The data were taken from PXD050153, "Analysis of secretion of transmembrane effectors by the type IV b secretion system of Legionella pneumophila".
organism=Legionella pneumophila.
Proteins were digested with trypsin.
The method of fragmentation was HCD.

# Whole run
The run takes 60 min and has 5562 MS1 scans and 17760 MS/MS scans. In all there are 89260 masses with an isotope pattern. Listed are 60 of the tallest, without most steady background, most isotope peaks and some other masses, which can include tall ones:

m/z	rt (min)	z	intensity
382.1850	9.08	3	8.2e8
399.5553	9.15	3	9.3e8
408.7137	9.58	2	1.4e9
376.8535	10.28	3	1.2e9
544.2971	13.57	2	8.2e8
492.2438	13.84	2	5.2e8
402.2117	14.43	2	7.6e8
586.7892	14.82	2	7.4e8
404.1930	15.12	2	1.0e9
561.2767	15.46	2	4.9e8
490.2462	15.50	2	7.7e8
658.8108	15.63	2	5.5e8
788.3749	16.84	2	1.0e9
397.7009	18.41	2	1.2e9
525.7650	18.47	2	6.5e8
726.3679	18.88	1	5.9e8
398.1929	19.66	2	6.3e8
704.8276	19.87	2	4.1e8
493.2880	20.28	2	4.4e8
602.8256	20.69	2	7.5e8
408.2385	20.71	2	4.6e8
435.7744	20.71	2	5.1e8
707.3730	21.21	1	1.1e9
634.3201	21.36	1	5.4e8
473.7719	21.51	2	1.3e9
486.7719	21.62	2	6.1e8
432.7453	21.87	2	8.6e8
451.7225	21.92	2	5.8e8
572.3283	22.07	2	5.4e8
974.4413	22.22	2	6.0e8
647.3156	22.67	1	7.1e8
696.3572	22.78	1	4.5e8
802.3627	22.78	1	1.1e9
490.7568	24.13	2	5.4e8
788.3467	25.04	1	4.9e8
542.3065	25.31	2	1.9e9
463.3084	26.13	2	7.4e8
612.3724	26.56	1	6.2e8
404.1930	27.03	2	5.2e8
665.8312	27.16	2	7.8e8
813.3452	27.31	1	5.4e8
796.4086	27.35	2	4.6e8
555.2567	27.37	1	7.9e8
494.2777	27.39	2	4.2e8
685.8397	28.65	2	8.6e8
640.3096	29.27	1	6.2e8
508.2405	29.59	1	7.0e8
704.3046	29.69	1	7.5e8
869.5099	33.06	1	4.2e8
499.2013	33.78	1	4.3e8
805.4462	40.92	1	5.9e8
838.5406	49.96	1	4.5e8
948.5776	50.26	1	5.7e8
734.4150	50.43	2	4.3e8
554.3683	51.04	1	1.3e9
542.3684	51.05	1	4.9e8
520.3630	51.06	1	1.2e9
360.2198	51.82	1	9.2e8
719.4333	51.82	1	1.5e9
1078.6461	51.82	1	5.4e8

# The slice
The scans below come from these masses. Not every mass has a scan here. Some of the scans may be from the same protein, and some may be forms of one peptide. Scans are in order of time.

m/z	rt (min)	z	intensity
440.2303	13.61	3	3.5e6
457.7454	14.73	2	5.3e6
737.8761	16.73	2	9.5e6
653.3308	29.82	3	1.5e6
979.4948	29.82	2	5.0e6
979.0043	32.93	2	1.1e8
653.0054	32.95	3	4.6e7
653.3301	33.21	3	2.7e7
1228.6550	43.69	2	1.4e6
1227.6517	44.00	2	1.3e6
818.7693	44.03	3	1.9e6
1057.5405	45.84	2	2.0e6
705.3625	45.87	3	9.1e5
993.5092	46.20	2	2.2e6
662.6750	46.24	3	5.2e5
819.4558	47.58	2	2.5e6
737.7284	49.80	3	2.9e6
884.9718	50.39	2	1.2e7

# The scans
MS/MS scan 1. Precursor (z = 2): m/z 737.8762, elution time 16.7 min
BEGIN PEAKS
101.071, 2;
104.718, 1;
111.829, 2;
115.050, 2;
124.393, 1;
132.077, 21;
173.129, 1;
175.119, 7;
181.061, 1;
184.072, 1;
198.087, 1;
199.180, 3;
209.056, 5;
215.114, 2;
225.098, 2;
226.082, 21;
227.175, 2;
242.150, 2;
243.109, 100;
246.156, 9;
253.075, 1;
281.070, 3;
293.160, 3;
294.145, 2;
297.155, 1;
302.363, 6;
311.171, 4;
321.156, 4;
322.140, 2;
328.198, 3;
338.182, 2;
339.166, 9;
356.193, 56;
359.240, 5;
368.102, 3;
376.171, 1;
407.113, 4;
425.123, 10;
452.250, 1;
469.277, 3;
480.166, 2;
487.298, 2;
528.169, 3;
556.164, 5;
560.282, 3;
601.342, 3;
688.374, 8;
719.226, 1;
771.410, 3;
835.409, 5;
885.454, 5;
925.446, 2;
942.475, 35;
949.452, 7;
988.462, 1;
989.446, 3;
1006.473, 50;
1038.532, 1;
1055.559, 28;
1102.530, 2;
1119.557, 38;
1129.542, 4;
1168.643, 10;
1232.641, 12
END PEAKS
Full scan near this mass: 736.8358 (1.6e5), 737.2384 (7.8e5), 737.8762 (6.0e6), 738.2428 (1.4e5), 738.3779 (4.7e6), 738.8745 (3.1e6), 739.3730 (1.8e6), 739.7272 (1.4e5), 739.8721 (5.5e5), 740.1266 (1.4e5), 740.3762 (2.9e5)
Candidates: {"NQIIGNM[Oxidation]SNQIAR": 0.99}
Source protein: DotF (dotF, O54615)
What each peak is: 243.109 b2, 356.193 b3, 1006.473 y9, 1119.557 y10, 942.475 y9-CH4SO, 1055.559 y10-CH4SO, 226.082 b2-NH3, 1232.641 y11, 1168.643 y11-CH4SO, 246.156 y2, 339.166 b3-NH3, 688.374 y6, 949.452 y8, 175.119 y1, 835.409 y7, 885.454 y8-CH4SO, 359.240 y3, 601.342 y5, 469.277 b4, 989.446 y9-NH3, 199.180 internal II-CO, 771.410 y7-CH4SO, 328.198 a3, 560.282 y10++, 1102.530 y10-NH3, 242.150 internal QI, 215.114 a2, 338.182 b3-H2O, 487.298 y4, 225.098 b2-H2O, 227.175 internal II, 101.071 immonium Q, 452.250 b4-NH3

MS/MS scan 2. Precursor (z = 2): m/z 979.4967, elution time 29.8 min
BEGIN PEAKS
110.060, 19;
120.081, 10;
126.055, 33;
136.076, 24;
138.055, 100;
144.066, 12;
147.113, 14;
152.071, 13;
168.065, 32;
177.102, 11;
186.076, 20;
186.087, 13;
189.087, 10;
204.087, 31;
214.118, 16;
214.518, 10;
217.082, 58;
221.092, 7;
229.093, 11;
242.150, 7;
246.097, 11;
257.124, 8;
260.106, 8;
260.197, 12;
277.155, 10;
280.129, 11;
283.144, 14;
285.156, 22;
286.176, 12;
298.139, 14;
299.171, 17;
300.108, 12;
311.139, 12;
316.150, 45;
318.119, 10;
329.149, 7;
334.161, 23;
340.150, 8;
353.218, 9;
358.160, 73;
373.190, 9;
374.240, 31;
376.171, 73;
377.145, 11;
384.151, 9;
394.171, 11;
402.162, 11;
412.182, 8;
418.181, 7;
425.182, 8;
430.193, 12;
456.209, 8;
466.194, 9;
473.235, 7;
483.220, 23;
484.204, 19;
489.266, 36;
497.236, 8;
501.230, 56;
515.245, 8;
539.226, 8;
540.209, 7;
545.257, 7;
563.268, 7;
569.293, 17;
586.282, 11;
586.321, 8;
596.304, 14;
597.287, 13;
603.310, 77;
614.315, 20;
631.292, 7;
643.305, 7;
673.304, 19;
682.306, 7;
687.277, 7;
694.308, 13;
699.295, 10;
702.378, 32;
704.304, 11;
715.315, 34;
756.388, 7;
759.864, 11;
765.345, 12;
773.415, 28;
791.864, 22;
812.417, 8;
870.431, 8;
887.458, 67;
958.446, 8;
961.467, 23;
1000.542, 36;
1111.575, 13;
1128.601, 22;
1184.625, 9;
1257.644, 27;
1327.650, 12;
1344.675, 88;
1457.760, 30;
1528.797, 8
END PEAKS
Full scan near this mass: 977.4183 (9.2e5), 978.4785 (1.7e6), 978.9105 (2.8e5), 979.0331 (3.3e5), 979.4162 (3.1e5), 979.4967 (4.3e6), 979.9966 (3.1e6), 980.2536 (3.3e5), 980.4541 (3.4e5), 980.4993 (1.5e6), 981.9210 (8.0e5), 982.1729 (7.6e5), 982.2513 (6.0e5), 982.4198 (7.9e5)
Candidates: {"SEVNALSEQINAVNN[Deamidated]NIK": 0.90, "SEVNALSEQINAVNNN[Deamidated]IK": 0.05}
The fragments leave the site open.
Source protein: DotF (dotF, O54615)
What each peak is, taking the likeliest candidate: 1344.675 y12, 603.310 y5, 887.458 y8, 217.082 b2, 501.230 b5, 316.150 b3, 1000.542 y9, 489.266 y4, 702.378 y6, 374.240 y3, 1457.760 y13, 773.415 y7, 1257.644 y11, 483.220 b5-H2O, 1128.601 y10, 285.156 internal VNA, 614.315 b6, 484.204 b5-NH3, 299.171 internal NAL, 214.118 internal VN, 596.304 b6-H2O, 147.113 y1, 298.139 b3-H2O, 597.287 b6-NH3, 186.087 internal NA, 1111.575 y10-NH3, 260.197 y2, 430.193 b4, 1327.650 y12-NH3, 586.282 y5-NH3, 189.087 a2, 586.321 a6, 1528.797 y14, 870.431 y8-NH3, 958.446 b9, 412.182 b4-H2O, 756.388 y7-NH3, 242.150 internal QI, 473.235 a5

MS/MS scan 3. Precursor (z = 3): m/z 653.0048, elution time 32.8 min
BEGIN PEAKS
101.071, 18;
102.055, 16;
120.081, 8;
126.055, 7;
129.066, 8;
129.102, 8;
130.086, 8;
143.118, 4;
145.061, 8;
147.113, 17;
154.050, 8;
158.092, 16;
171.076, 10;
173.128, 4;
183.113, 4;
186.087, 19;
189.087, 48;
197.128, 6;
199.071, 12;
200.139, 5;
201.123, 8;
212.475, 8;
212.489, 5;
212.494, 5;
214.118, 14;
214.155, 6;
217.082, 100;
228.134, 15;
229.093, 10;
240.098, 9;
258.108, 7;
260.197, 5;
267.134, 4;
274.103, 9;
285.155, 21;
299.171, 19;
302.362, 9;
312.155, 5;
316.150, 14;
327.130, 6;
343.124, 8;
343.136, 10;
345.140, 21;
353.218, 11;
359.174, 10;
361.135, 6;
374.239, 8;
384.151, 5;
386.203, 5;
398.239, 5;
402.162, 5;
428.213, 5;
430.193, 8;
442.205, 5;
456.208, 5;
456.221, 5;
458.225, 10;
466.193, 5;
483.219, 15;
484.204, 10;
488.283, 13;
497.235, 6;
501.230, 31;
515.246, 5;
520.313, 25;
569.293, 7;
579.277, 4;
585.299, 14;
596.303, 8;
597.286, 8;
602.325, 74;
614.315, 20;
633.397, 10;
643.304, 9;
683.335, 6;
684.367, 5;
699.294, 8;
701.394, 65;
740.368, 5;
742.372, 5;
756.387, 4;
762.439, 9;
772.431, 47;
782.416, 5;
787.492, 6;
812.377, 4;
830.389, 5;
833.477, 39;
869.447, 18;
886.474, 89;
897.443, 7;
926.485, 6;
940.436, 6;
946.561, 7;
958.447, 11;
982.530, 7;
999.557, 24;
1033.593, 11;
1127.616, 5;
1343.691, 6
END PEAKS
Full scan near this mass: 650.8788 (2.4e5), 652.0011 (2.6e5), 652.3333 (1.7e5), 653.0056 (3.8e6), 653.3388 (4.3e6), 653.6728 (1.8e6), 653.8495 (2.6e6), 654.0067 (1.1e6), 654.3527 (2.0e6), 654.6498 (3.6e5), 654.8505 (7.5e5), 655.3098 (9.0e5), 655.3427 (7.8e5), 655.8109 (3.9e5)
Relative to scan 2, this peptide measures about 0.99 Da lighter. Recurring here: that scan's b3, b4, b5, b6, b9, y1, y2 and y3. Moved by the same mass: that scan's y4 to 488.283, y5 to 602.325, y6 to 701.394, y7 to 772.431, y8 to 886.474.
Candidates: {"SEVNALSEQINAVNNNIK": 0.99}
Source protein: DotF (dotF, O54615)
What each peak is: 217.082 b2, 886.474 y8, 602.325 y5, 701.394 y6, 189.087 a2, 772.431 y7, 501.230 b5, 999.557 y9, 345.140 internal SEQ, 285.155 internal VNA, 614.315 b6, 299.171 internal NAL, 186.087 internal NA, 869.447 y8-NH3, 101.071 immonium Q, 147.113 y1, 102.055 immonium E, 158.092 internal NA-CO, 228.134 internal IN, 483.219 b5-H2O, 585.299 y5-NH3, 316.150 b3, 214.118 internal VN, 488.283 y4, 199.071 b2-H2O, 958.447 b9, 229.093 internal NN, 458.225 internal LSEQ, 484.204 b5-NH3, 343.136 internal NNN, 240.098 internal EQ-H2O, 596.303 b6-H2O, 597.286 b6-NH3, 374.239 y3, 201.123 internal LS, 130.086 y1-NH3, 430.193 b4, 129.102 y1-H2O, 982.530 y9-NH3, 258.108 internal EQ, 1343.691 y12, 926.485 y17-H2O++, 683.335 b7-H2O, 940.436 b9-H2O, 327.130 internal SEQ-H2O, 260.197 y2, 456.221 internal NNNI, 200.139 internal IN-CO, 830.389 b8, 684.367 y6-NH3, 1127.616 y10, 386.203 internal NALS, 398.239 internal VNAL, 442.205 internal VNNN, 183.113 internal LS-H2O, 812.377 b8-H2O, 173.128 internal LS-CO

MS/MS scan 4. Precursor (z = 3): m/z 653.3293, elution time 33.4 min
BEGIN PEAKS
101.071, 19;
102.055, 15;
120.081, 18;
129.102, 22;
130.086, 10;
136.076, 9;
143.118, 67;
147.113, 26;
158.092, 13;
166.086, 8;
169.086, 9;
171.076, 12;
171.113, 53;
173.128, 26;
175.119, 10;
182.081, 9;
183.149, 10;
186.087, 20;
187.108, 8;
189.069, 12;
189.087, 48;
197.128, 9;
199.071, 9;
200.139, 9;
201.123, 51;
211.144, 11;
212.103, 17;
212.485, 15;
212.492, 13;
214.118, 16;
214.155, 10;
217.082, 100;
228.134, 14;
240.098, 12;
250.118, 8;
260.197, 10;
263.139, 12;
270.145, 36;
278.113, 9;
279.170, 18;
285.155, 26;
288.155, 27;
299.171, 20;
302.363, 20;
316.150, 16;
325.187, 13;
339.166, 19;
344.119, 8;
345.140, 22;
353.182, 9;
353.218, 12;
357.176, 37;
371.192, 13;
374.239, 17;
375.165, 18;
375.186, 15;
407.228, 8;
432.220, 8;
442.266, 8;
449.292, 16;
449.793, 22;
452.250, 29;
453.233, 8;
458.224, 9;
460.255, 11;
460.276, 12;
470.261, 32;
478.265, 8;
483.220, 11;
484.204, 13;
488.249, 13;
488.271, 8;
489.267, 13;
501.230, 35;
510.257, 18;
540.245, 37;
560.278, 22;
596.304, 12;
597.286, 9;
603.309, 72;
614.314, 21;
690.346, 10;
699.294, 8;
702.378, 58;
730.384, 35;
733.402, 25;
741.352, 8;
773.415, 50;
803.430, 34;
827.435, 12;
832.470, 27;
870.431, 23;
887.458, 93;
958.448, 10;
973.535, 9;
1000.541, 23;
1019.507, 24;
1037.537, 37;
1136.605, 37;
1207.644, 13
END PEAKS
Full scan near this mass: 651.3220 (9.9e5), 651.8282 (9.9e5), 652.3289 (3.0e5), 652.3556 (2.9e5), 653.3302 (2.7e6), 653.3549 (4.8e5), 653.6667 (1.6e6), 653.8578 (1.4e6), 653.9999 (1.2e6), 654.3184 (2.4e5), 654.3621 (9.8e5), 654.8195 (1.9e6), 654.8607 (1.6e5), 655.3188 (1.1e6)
The same neutral mass as scan 2, at another charge, but 4 min later. The peaks in common include scan 2's y2, y3, y4, y5, y6, y7, y8 and y9.
Candidates: {"SEVNALSEQINAVNN[Deamidated]NIK": 0.85, "none of these": 0.15}
Source protein: DotF (dotF, O54615)
What each peak is: 217.082 b2, 887.458 y8, 603.309 y5, 702.378 y6, 773.415 y7, 189.087 a2, 501.230 b5, 288.155 a3, 147.113 y1, 285.155 internal VNA, 870.431 y8-NH3, 1000.541 y9, 345.140 internal SEQ, 129.102 y1-H2O, 614.314 b6, 299.171 internal NAL, 101.071 immonium Q, 374.239 y3, 316.150 b3, 102.055 immonium E, 489.267 y4, 371.192 internal EQI, 484.204 b5-NH3, 596.304 b6-H2O, 483.220 b5-H2O, 130.086 y1-NH3, 958.448 b9, 260.197 y2, 458.224 internal LSEQ, 353.182 internal EQI-H2O, 199.071 b2-H2O, 597.286 b6-NH3, 344.119 internal NN[Deamidated]N

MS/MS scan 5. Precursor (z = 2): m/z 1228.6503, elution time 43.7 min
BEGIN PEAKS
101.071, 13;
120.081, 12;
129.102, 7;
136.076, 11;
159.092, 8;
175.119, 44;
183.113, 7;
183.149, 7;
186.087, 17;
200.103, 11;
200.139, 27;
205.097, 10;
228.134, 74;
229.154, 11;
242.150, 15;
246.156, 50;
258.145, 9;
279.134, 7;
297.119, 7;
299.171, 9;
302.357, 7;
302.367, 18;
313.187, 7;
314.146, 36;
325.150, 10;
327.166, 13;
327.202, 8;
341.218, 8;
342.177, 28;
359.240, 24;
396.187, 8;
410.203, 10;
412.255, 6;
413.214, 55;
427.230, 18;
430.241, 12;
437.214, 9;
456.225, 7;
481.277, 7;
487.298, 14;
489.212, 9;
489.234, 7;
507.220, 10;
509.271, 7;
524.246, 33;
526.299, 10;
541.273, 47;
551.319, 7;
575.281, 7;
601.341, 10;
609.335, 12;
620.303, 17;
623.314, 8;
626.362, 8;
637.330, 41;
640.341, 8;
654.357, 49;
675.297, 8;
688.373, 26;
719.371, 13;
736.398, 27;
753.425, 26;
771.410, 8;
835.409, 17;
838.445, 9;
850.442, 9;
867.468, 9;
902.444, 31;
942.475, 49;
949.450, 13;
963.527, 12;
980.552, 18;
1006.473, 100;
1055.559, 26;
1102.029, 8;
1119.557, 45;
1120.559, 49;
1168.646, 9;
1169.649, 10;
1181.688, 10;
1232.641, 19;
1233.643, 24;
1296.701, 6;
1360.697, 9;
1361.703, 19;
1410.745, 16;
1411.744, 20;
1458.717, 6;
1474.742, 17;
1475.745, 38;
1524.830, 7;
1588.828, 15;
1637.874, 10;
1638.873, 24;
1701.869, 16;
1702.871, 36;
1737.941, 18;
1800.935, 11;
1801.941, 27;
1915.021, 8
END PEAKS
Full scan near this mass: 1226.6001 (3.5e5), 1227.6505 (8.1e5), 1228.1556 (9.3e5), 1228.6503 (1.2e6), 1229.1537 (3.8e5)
Candidates: {"NLNAQIVNLNQIIGNM[Oxidation]SNQIAR selected as M+2": 0.70, "NLNAQIVNLN[Deamidated]QIIGNM[Oxidation]SNQIAR selected as M+1": 0.20, "NLNAQIVNLNQ[Deamidated]IIGNM[Oxidation]SNQIAR selected as M+1": 0.05}
A deamidated peptide is hard to tell from a heavier isotope of the unmodified one.
Source protein: DotF (dotF, O54615)
What each peak is, taking the likeliest candidate: 1006.473 y9, 228.134 b2, 413.214 b4, 246.156 y2, 654.357 b6, 942.475 y9-CH4SO, 1120.559 y10 13C, 541.273 b5, 1119.557 y10, 175.119 y1, 637.330 b6-NH3, 1475.745 y13 13C, 314.146 internal NAQ, 1702.871 y15 13C, 524.246 b5-NH3, 342.177 b3, 736.398 b7-NH3, 200.139 a2, 1801.941 y16 13C, 1055.559 y10-CH4SO, 753.425 b7, 688.373 y6, 359.240 y3, 1638.873 y15-CH4SO 13C, 1233.643 y11 13C, 1411.744 y13-CH4SO 13C, 1361.703 y12 13C, 1232.641 y11, 427.230 internal LNAQ, 980.552 b9, 186.087 internal NA, 835.409 y7, 1474.742 y13, 1701.869 y15, 1410.745 y13-CH4SO, 242.150 internal QI, 487.298 y4, 101.071 immonium Q, 949.450 y8, 963.527 b9-NH3, 200.103 internal AQ, 1800.935 y16, 601.341 y5, 325.150 b3-NH3, 1169.649 y11-CH4SO 13C, 1637.874 y15-CH4SO, 1360.697 y12, 1168.646 y11-CH4SO, 299.171 internal LNA, 867.468 b8, 850.442 b8-NH3, 771.410 y7-CH4SO, 341.218 internal QIV, 327.202 internal IVN, 396.187 b4-NH3, 626.362 a6, 313.187 internal AQI, 1296.701 y12-CH4SO, 412.255 internal AQIV

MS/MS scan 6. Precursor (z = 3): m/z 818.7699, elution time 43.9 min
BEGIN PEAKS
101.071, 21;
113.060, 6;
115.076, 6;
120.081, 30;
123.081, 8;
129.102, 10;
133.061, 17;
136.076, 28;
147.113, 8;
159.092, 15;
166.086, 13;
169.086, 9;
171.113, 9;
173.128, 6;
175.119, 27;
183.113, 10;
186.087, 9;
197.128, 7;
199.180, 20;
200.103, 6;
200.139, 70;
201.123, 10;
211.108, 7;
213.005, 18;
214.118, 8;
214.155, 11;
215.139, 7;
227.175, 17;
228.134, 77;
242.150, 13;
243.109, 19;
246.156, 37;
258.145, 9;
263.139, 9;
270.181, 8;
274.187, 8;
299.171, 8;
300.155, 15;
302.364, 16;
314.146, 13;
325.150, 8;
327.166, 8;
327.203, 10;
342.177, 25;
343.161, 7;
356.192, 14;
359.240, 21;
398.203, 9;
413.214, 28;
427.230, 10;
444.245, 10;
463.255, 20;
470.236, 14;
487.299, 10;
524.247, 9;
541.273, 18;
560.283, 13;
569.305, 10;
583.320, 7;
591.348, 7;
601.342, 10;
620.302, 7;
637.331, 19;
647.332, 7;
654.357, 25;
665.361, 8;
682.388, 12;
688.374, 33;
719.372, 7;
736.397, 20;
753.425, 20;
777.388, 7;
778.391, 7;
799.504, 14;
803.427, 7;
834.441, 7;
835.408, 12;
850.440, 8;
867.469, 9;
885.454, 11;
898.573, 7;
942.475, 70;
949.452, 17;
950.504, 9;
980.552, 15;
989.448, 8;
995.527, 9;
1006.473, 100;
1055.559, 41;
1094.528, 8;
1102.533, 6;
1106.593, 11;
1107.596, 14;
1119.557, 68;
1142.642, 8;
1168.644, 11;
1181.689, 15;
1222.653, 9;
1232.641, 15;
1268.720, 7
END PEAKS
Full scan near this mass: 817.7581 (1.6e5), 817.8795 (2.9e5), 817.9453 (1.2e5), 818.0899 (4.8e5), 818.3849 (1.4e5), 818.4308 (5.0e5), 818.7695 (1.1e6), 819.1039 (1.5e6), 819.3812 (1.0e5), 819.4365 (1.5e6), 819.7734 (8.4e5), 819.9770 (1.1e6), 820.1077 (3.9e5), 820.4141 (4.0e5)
Compared with scan 1, this peptide measures about 979.55 Da heavier. Shared peaks include scan 1's y5, y6, y7, y8, y9, y10, y10++ and y11. Shifted by that mass: that scan's b2 to 1222.653 (b11 here).
Candidates: {"NLNAQIVNLNQIIGNM[Oxidation]SNQIAR": 0.99}
Source protein: DotF (dotF, O54615)
What each peak is: 1006.473 y9, 228.134 b2, 942.475 y9-CH4SO, 200.139 a2, 1119.557 y10, 1055.559 y10-CH4SO, 246.156 y2, 688.374 y6, 413.214 b4, 175.119 y1, 654.357 b6, 342.177 b3, 359.240 y3, 101.071 immonium Q, 199.180 internal II-CO, 736.397 b7-NH3, 753.425 b7, 243.109 internal NQ, 637.331 b6-NH3, 541.273 b5, 227.175 internal II, 949.452 y8, 980.552 b9, 1232.641 y11, 356.192 internal LNQ, 470.236 internal NLNQ, 242.150 internal QI, 314.146 internal NAQ, 560.283 y10++, 835.408 y7, 885.454 y8-CH4SO, 1168.644 y11-CH4SO, 214.155 internal QI-CO, 601.342 y5, 327.203 internal IVN, 487.299 y4, 427.230 internal LNAQ, 867.469 b8, 524.247 b5-NH3, 186.087 internal NA, 171.113 internal IG, 1222.653 b11, 214.118 internal VN, 850.440 b8-NH3, 989.448 y9-NH3, 299.171 internal LNA, 325.150 b3-NH3, 211.108 b2-NH3, 1102.533 y10-NH3, 200.103 internal AQ

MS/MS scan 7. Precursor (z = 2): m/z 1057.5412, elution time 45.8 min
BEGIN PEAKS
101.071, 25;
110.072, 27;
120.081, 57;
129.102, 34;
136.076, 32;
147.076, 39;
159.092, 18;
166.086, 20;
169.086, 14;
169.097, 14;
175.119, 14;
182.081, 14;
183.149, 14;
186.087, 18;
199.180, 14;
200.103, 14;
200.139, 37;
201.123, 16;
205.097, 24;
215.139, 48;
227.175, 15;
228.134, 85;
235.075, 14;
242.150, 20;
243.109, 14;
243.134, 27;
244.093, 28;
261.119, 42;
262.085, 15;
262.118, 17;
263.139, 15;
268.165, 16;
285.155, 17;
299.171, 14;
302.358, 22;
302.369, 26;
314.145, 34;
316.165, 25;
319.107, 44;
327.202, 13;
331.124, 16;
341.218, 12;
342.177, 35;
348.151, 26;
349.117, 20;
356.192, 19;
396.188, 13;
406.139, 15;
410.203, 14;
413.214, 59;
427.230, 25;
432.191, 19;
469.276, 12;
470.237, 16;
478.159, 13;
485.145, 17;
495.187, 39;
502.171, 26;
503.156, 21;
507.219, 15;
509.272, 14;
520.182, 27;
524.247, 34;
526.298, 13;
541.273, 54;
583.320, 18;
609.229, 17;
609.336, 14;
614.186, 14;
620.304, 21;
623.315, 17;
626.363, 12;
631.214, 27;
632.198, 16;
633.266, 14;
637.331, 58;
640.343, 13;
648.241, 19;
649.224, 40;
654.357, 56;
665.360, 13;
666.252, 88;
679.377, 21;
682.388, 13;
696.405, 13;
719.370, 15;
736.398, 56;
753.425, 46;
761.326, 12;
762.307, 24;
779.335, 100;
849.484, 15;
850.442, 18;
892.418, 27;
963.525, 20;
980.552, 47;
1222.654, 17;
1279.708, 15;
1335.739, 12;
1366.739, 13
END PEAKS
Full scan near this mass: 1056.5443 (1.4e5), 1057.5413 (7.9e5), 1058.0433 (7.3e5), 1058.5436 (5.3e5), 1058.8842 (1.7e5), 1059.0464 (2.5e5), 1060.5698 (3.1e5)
Compared with scan 6, the neutral mass is about 340.22 Da lighter. The peaks in common include scan 6's b2, b3, b4, b5, b6, b7, b9 and b11. Shifted by that mass: scan 6's y4 to 147.076 (y1 here), y5 to 261.119 (y2 here), y6 to 348.151 (y3 here), y7 to 495.187 (y4 here), y8 to 609.229 (y5 here).
Candidates: {"NLNAQIVNLNQIIGNM[Oxidation]SNQ": 0.99}
Source protein: DotF (dotF, O54615)
What each peak is: 779.335 y7, 666.252 y6, 228.134 b2, 413.214 b4, 637.331 b6-NH3, 654.357 b6, 736.398 b7-NH3, 541.273 b5, 980.552 b9, 753.425 b7, 319.107 internal GNM[Oxidation], 261.119 y2, 649.224 y6-NH3, 495.187 y4, 147.076 y1, 200.139 a2, 342.177 b3, 524.247 b5-NH3, 314.145 internal NAQ, 244.093 y2-NH3, 892.418 y8, 348.151 y3, 427.230 internal LNAQ, 101.071 immonium Q, 762.307 y7-NH3, 963.525 b9-NH3, 242.150 internal QI, 349.117 internal NM[Oxidation]S, 356.192 internal LNQ, 432.191 internal IGNM[Oxidation], 648.241 y6-H2O, 850.442 b8-NH3, 186.087 internal NA, 609.229 y5, 285.155 internal IGN, 1222.654 b11, 331.124 y3-NH3, 470.237 internal NLNQ, 262.085 internal NM[Oxidation], 406.139 internal GNM[Oxidation]S, 227.175 internal II, 199.180 internal II-CO, 235.075 internal M[Oxidation]S, 299.171 internal LNA, 243.109 y2-H2O, 200.103 internal AQ, 396.188 b4-NH3, 327.202 internal IVN, 478.159 y4-NH3, 341.218 internal QIV, 761.326 y7-H2O, 1335.739 b12, 469.276 internal LNQI, 626.363 a6

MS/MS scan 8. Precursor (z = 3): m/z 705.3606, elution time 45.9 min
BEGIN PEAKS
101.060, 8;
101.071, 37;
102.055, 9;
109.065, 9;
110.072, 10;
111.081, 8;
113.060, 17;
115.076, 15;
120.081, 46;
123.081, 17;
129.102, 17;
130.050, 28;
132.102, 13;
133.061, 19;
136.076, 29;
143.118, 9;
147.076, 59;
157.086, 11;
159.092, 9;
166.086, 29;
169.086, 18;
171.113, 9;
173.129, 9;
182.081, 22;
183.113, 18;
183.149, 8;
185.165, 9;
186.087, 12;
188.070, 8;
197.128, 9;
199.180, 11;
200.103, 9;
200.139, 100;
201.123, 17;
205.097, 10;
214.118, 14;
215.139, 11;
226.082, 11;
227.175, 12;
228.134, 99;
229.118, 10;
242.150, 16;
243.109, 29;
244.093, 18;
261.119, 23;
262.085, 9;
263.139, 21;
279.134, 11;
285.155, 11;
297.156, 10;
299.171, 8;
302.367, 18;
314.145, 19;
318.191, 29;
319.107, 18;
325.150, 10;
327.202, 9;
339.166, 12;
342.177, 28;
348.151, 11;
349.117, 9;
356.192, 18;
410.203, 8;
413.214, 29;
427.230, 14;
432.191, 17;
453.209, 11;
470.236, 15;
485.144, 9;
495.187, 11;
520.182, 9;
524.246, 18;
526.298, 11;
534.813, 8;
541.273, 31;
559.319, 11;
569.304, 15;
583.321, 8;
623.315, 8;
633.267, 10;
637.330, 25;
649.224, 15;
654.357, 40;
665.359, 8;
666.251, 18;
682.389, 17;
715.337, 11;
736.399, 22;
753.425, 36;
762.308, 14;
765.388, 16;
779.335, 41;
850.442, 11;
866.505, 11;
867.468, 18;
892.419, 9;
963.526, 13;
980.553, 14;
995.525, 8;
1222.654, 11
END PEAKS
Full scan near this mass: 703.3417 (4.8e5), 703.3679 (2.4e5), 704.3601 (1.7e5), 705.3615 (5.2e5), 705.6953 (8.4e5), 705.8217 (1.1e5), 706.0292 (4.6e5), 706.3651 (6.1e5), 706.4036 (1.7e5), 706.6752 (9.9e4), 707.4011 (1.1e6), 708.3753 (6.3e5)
Same neutral mass as scan 7, in a different charge state and at about the same time. Shared peaks include that scan's b11, y1, y2, y3, y4, y6, y7 and y8.
Candidates: {"NLNAQIVNLNQIIGNM[Oxidation]SNQ": 0.99}
Source protein: DotF (dotF, O54615)
What each peak is: 200.139 a2, 228.134 b2, 147.076 y1, 779.335 y7, 654.357 b6, 101.071 immonium Q, 753.425 b7, 541.273 b5, 413.214 b4, 243.109 y2-H2O, 130.050 y1-NH3, 342.177 b3, 637.330 b6-NH3, 261.119 y2, 736.399 b7-NH3, 314.145 internal NAQ, 356.192 internal LNQ, 867.468 b8, 244.093 y2-NH3, 666.251 y6, 319.107 internal GNM[Oxidation], 524.246 b5-NH3, 432.191 internal IGNM[Oxidation], 242.150 internal QI, 649.224 y6-NH3, 470.236 internal NLNQ, 980.553 b9, 427.230 internal LNAQ, 762.308 y7-NH3, 214.118 internal VN, 963.526 b9-NH3, 186.087 internal NA, 227.175 internal II, 715.337 y7-CH4SO, 285.155 internal IGN, 1222.654 b11, 199.180 internal II-CO, 850.442 b8-NH3, 495.187 y4, 348.151 y3, 325.150 b3-NH3, 171.113 internal IG, 892.419 y8, 143.118 internal IG-CO, 262.085 internal NM[Oxidation], 349.117 internal NM[Oxidation]S, 327.202 internal IVN, 200.103 internal AQ, 299.171 internal LNA

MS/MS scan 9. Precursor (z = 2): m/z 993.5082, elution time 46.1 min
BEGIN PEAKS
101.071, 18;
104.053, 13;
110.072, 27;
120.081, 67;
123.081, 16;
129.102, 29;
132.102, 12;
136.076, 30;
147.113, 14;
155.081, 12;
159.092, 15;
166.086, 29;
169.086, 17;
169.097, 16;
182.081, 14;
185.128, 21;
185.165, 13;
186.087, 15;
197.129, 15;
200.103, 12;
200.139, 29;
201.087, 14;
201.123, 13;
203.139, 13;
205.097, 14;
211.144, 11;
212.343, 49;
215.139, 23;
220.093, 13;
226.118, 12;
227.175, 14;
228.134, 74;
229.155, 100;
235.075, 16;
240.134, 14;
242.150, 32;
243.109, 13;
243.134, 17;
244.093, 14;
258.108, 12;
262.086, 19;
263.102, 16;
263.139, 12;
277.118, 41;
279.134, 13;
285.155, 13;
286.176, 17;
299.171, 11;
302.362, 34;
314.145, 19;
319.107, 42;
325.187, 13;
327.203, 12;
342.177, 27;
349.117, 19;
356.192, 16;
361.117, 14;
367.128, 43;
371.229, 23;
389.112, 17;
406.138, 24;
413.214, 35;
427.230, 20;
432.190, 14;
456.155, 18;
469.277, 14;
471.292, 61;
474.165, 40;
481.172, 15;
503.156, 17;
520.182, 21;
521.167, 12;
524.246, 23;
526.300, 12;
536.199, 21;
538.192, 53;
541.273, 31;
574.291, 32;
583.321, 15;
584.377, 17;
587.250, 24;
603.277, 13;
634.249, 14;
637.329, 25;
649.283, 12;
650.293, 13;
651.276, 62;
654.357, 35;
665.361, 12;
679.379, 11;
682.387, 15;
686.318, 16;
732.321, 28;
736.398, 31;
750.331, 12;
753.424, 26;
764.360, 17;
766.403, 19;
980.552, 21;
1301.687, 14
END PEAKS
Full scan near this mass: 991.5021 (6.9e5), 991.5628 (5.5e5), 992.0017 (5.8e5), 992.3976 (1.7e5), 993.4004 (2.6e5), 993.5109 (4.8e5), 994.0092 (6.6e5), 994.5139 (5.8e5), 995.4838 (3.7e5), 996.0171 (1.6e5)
Compared with scan 8, the neutral mass is about 128.06 Da lighter. The peaks in common include that scan's b2, b3, b4, b5, b6, b7 and b9. Shifted by that mass: scan 8's y3 to 220.093 (y2 here), y4 to 367.128 (y3 here), y6 to 538.192 (y5 here), y7 to 651.276 (y6 here), y8 to 764.360 (y7 here).
Candidates: {"NLNAQIVNLNQIIGNM[Oxidation]SN": 0.99}
Source protein: DotF (dotF, O54615)
What each peak is: 228.134 b2, 651.276 y6, 538.192 y5, 367.128 y3, 319.107 internal GNM[Oxidation], 654.357 b6, 413.214 b4, 736.398 b7-NH3, 541.273 b5, 200.139 a2, 342.177 b3, 753.424 b7, 637.329 b6-NH3, 406.138 internal GNM[Oxidation]S, 524.246 b5-NH3, 520.182 y5-H2O, 980.552 b9, 427.230 internal LNAQ, 314.145 internal NAQ, 349.117 y3-H2O, 101.071 immonium Q, 764.360 y7, 356.192 internal LNQ, 481.172 y4, 634.249 y6-NH3, 469.277 internal LNQI, 432.190 internal IGNM[Oxidation], 285.155 internal IGN, 104.053 immonium M, 220.093 y2, 521.167 y5-NH3, 327.203 internal IVN, 299.171 internal LNA

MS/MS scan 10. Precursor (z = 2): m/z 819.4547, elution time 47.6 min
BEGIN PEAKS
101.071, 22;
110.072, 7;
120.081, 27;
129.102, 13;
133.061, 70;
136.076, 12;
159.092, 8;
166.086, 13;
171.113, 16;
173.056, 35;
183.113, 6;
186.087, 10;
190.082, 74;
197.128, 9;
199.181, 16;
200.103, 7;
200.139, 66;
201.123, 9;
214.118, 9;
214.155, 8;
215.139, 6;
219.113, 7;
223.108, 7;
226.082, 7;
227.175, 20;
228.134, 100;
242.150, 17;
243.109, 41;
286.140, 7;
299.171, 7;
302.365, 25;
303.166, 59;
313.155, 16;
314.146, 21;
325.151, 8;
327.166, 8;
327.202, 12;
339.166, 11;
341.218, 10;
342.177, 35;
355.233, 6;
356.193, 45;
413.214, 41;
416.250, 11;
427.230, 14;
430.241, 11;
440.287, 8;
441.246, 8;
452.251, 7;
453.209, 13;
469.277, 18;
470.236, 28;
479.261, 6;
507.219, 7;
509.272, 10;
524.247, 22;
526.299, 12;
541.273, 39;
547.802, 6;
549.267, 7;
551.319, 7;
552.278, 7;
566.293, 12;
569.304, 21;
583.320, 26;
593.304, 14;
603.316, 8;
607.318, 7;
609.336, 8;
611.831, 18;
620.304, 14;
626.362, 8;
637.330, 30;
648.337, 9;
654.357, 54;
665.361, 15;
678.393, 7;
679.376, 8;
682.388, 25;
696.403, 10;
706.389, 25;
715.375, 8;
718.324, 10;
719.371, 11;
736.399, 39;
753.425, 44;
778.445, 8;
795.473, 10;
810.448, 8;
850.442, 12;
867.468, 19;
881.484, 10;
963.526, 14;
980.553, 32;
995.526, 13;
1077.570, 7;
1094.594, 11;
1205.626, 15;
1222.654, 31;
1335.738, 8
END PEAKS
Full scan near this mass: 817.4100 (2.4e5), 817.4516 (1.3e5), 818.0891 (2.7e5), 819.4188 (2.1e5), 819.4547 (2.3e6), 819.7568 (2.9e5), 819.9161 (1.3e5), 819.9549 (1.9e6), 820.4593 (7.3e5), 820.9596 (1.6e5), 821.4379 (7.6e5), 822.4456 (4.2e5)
Against scan 9, this peptide measures about 348.11 Da lighter. Shared peaks include scan 9's b2, b3, b4, b5, b6, b7 and b9. Shifted by that mass: scan 9's y4 to 133.061 (y1 here), y5 to 190.082 (y2 here), y6 to 303.166 (y3 here), y7 to 416.250 (y4 here).
Candidates: {"NLNAQIVNLNQIIGN": 0.99}
Source protein: DotF (dotF, O54615)
What each peak is: 228.134 b2, 190.082 y2, 133.061 y1, 200.139 a2, 303.166 y3, 654.357 b6, 356.193 internal LNQ, 753.425 b7, 243.109 internal NQ, 413.214 b4, 736.399 b7-NH3, 541.273 b5, 173.056 y2-NH3, 342.177 b3, 980.553 b9, 1222.654 b11, 637.330 b6-NH3, 470.236 internal NLNQ, 524.247 b5-NH3, 101.071 immonium Q, 314.146 internal NAQ, 227.175 internal II, 867.468 b8, 469.277 internal LNQI, 242.150 internal QI, 199.181 internal II-CO, 171.113 internal IG, 1205.626 b11-NH3, 427.230 internal LNAQ, 963.526 b9-NH3, 327.202 internal IVN, 850.442 b8-NH3, 416.250 y4, 1094.594 b10, 186.087 internal NA, 341.218 internal QIV, 214.118 internal VN, 440.287 internal IVNL, 810.448 precursor-H2O++, 441.246 internal VNLN, 214.155 internal QI-CO, 626.362 a6, 325.151 b3-NH3, 1335.738 b12, 286.140 y3-NH3, 299.171 internal LNA, 200.103 internal AQ, 1077.570 b10-NH3, 355.233 internal QII

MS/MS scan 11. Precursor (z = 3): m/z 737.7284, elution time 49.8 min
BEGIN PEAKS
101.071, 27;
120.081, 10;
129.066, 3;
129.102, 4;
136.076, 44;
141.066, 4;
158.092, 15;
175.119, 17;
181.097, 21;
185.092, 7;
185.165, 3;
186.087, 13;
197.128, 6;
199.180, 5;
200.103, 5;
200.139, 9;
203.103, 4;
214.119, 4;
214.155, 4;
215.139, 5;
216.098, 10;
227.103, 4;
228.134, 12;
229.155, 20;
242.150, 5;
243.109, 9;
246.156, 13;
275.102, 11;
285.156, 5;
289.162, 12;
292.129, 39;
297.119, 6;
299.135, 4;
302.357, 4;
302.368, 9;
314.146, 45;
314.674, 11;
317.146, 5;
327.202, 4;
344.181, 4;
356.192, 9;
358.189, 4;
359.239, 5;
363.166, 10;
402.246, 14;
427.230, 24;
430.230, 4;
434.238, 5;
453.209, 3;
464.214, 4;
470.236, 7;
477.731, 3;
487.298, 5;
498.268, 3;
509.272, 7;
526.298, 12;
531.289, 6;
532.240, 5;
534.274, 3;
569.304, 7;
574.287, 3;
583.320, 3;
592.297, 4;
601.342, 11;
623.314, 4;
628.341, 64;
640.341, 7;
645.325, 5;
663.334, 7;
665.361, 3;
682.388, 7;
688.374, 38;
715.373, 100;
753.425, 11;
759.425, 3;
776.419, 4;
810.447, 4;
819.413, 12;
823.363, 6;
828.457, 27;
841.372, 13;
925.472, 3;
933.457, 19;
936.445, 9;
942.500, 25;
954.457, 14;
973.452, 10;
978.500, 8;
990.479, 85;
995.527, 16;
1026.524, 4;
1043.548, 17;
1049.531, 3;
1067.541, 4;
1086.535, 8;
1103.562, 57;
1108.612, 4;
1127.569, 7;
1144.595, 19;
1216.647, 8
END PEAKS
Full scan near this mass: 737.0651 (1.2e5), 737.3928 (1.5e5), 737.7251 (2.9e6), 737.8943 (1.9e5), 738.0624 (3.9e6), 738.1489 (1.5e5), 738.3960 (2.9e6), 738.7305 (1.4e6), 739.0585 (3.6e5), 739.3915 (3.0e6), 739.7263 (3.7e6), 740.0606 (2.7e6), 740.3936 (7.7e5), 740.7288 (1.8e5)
Relative to scan 6, this peptide measures about 243.12 Da lighter. The peaks in common include that scan's y1, y2, y3, y4, y5 and y6.
Candidates: {"NAQIVNLNQIIGNMSNQIAR": 0.99}
Source protein: DotF (dotF, O54615)
What each peak is: 990.479 y9, 1103.562 y10, 314.146 b3, 688.374 y6, 101.071 immonium Q, 427.230 b4, 933.457 y8, 175.119 y1, 995.527 b9, 158.092 a2, 186.087 b2, 246.156 y2, 526.298 b5, 819.413 y7, 753.425 b7, 601.342 y5, 973.452 y9-NH3, 356.192 internal LNQ, 1216.647 y11, 1086.535 y10-NH3, 978.500 b9-NH3, 640.341 b6, 470.236 internal NLNQ, 509.272 b5-NH3, 297.119 b3-NH3, 359.239 y3, 487.298 y4, 285.156 internal IGN, 327.202 internal IVN, 623.314 b6-NH3, 1108.612 b10

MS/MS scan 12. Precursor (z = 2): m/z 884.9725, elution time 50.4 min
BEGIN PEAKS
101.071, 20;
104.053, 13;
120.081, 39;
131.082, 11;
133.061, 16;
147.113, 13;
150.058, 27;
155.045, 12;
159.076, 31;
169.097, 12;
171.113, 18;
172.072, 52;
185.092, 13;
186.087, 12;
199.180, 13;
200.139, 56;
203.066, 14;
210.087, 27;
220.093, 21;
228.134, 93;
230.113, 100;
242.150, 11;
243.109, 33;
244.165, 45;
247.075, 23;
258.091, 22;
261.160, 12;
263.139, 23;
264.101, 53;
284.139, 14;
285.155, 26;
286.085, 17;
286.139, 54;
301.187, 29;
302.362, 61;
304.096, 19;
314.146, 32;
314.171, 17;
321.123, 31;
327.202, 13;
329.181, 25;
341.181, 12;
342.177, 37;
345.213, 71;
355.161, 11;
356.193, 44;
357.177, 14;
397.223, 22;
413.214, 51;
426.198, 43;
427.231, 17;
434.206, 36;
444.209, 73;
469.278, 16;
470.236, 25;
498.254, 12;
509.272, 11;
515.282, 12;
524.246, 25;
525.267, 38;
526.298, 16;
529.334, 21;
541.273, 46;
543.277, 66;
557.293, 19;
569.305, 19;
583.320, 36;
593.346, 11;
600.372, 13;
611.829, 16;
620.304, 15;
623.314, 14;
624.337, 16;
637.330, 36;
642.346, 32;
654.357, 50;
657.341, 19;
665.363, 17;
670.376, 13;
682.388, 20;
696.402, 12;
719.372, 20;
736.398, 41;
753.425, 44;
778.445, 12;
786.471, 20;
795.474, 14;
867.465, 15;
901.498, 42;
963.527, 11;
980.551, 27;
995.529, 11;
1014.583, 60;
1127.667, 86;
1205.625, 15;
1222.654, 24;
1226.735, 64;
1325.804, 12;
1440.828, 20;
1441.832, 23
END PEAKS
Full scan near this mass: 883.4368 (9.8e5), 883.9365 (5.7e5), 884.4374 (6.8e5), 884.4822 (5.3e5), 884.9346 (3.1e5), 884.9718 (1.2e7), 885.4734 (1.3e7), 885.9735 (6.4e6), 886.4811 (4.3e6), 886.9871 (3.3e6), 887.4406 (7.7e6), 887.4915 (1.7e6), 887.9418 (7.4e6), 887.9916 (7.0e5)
Relative to scan 10, the neutral mass is about 131.04 Da heavier. The peaks in common include scan 10's b3, b4, b5, b6, b7, b8, b9 and b11. Shifted by that mass: that scan's y1 to 264.101 (y2 here), y2 to 321.123 (y3 here), y3 to 434.206 (y4 here).
Candidates: {"NLNAQIVNLNQIIGNM": 0.99}
Source protein: DotF (dotF, O54615)
What each peak is: 228.134 b2, 200.139 a2, 264.101 y2, 413.214 b4, 654.357 b6, 541.273 b5, 753.425 b7, 356.193 internal LNQ, 736.398 b7-NH3, 342.177 b3, 637.330 b6-NH3, 434.206 y4, 314.146 internal NAQ, 321.123 y3, 150.058 y1, 980.551 b9, 285.155 internal IGN, 524.246 b5-NH3, 470.236 internal NLNQ, 1222.654 b11, 247.075 y2-NH3, 101.071 immonium Q, 304.096 y3-NH3, 427.231 internal LNAQ, 469.278 internal LNQI, 867.465 b8, 1205.625 b11-NH3, 104.053 immonium M, 327.202 internal IVN, 963.527 b9-NH3

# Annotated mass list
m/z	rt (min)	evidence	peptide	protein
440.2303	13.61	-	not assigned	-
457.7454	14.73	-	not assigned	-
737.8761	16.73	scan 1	NQIIGNM[Oxidation]SNQIAR	dotF
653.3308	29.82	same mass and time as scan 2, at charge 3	SEVNALSEQINAVNN[Deamidated]NIK (site uncertain)	dotF
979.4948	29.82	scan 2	SEVNALSEQINAVNN[Deamidated]NIK (site uncertain)	dotF
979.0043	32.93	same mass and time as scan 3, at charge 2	SEVNALSEQINAVNNNIK	dotF
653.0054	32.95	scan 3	SEVNALSEQINAVNNNIK	dotF
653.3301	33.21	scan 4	SEVNALSEQINAVNN[Deamidated]NIK	dotF
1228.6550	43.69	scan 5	NLNAQIVNLNQIIGNM[Oxidation]SNQIAR selected as M+2 (uncertain)	dotF
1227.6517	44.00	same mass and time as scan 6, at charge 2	NLNAQIVNLNQIIGNM[Oxidation]SNQIAR	dotF
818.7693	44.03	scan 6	NLNAQIVNLNQIIGNM[Oxidation]SNQIAR	dotF
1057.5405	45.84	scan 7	NLNAQIVNLNQIIGNM[Oxidation]SNQ	dotF
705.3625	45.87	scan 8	NLNAQIVNLNQIIGNM[Oxidation]SNQ	dotF
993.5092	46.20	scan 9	NLNAQIVNLNQIIGNM[Oxidation]SN	dotF
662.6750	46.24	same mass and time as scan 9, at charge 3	NLNAQIVNLNQIIGNM[Oxidation]SN	dotF
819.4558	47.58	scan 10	NLNAQIVNLNQIIGN	dotF
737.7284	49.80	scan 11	NAQIVNLNQIIGNMSNQIAR	dotF
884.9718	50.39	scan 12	NLNAQIVNLNQIIGNM	dotF

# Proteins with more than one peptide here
- Scans 1, 2, 3, 4, 5, 6, 7, 8, 9, 10, 11 and 12: 8 peptides of DotF (dotF, O54615). These scans cover residues 140-179 of its 269 residues.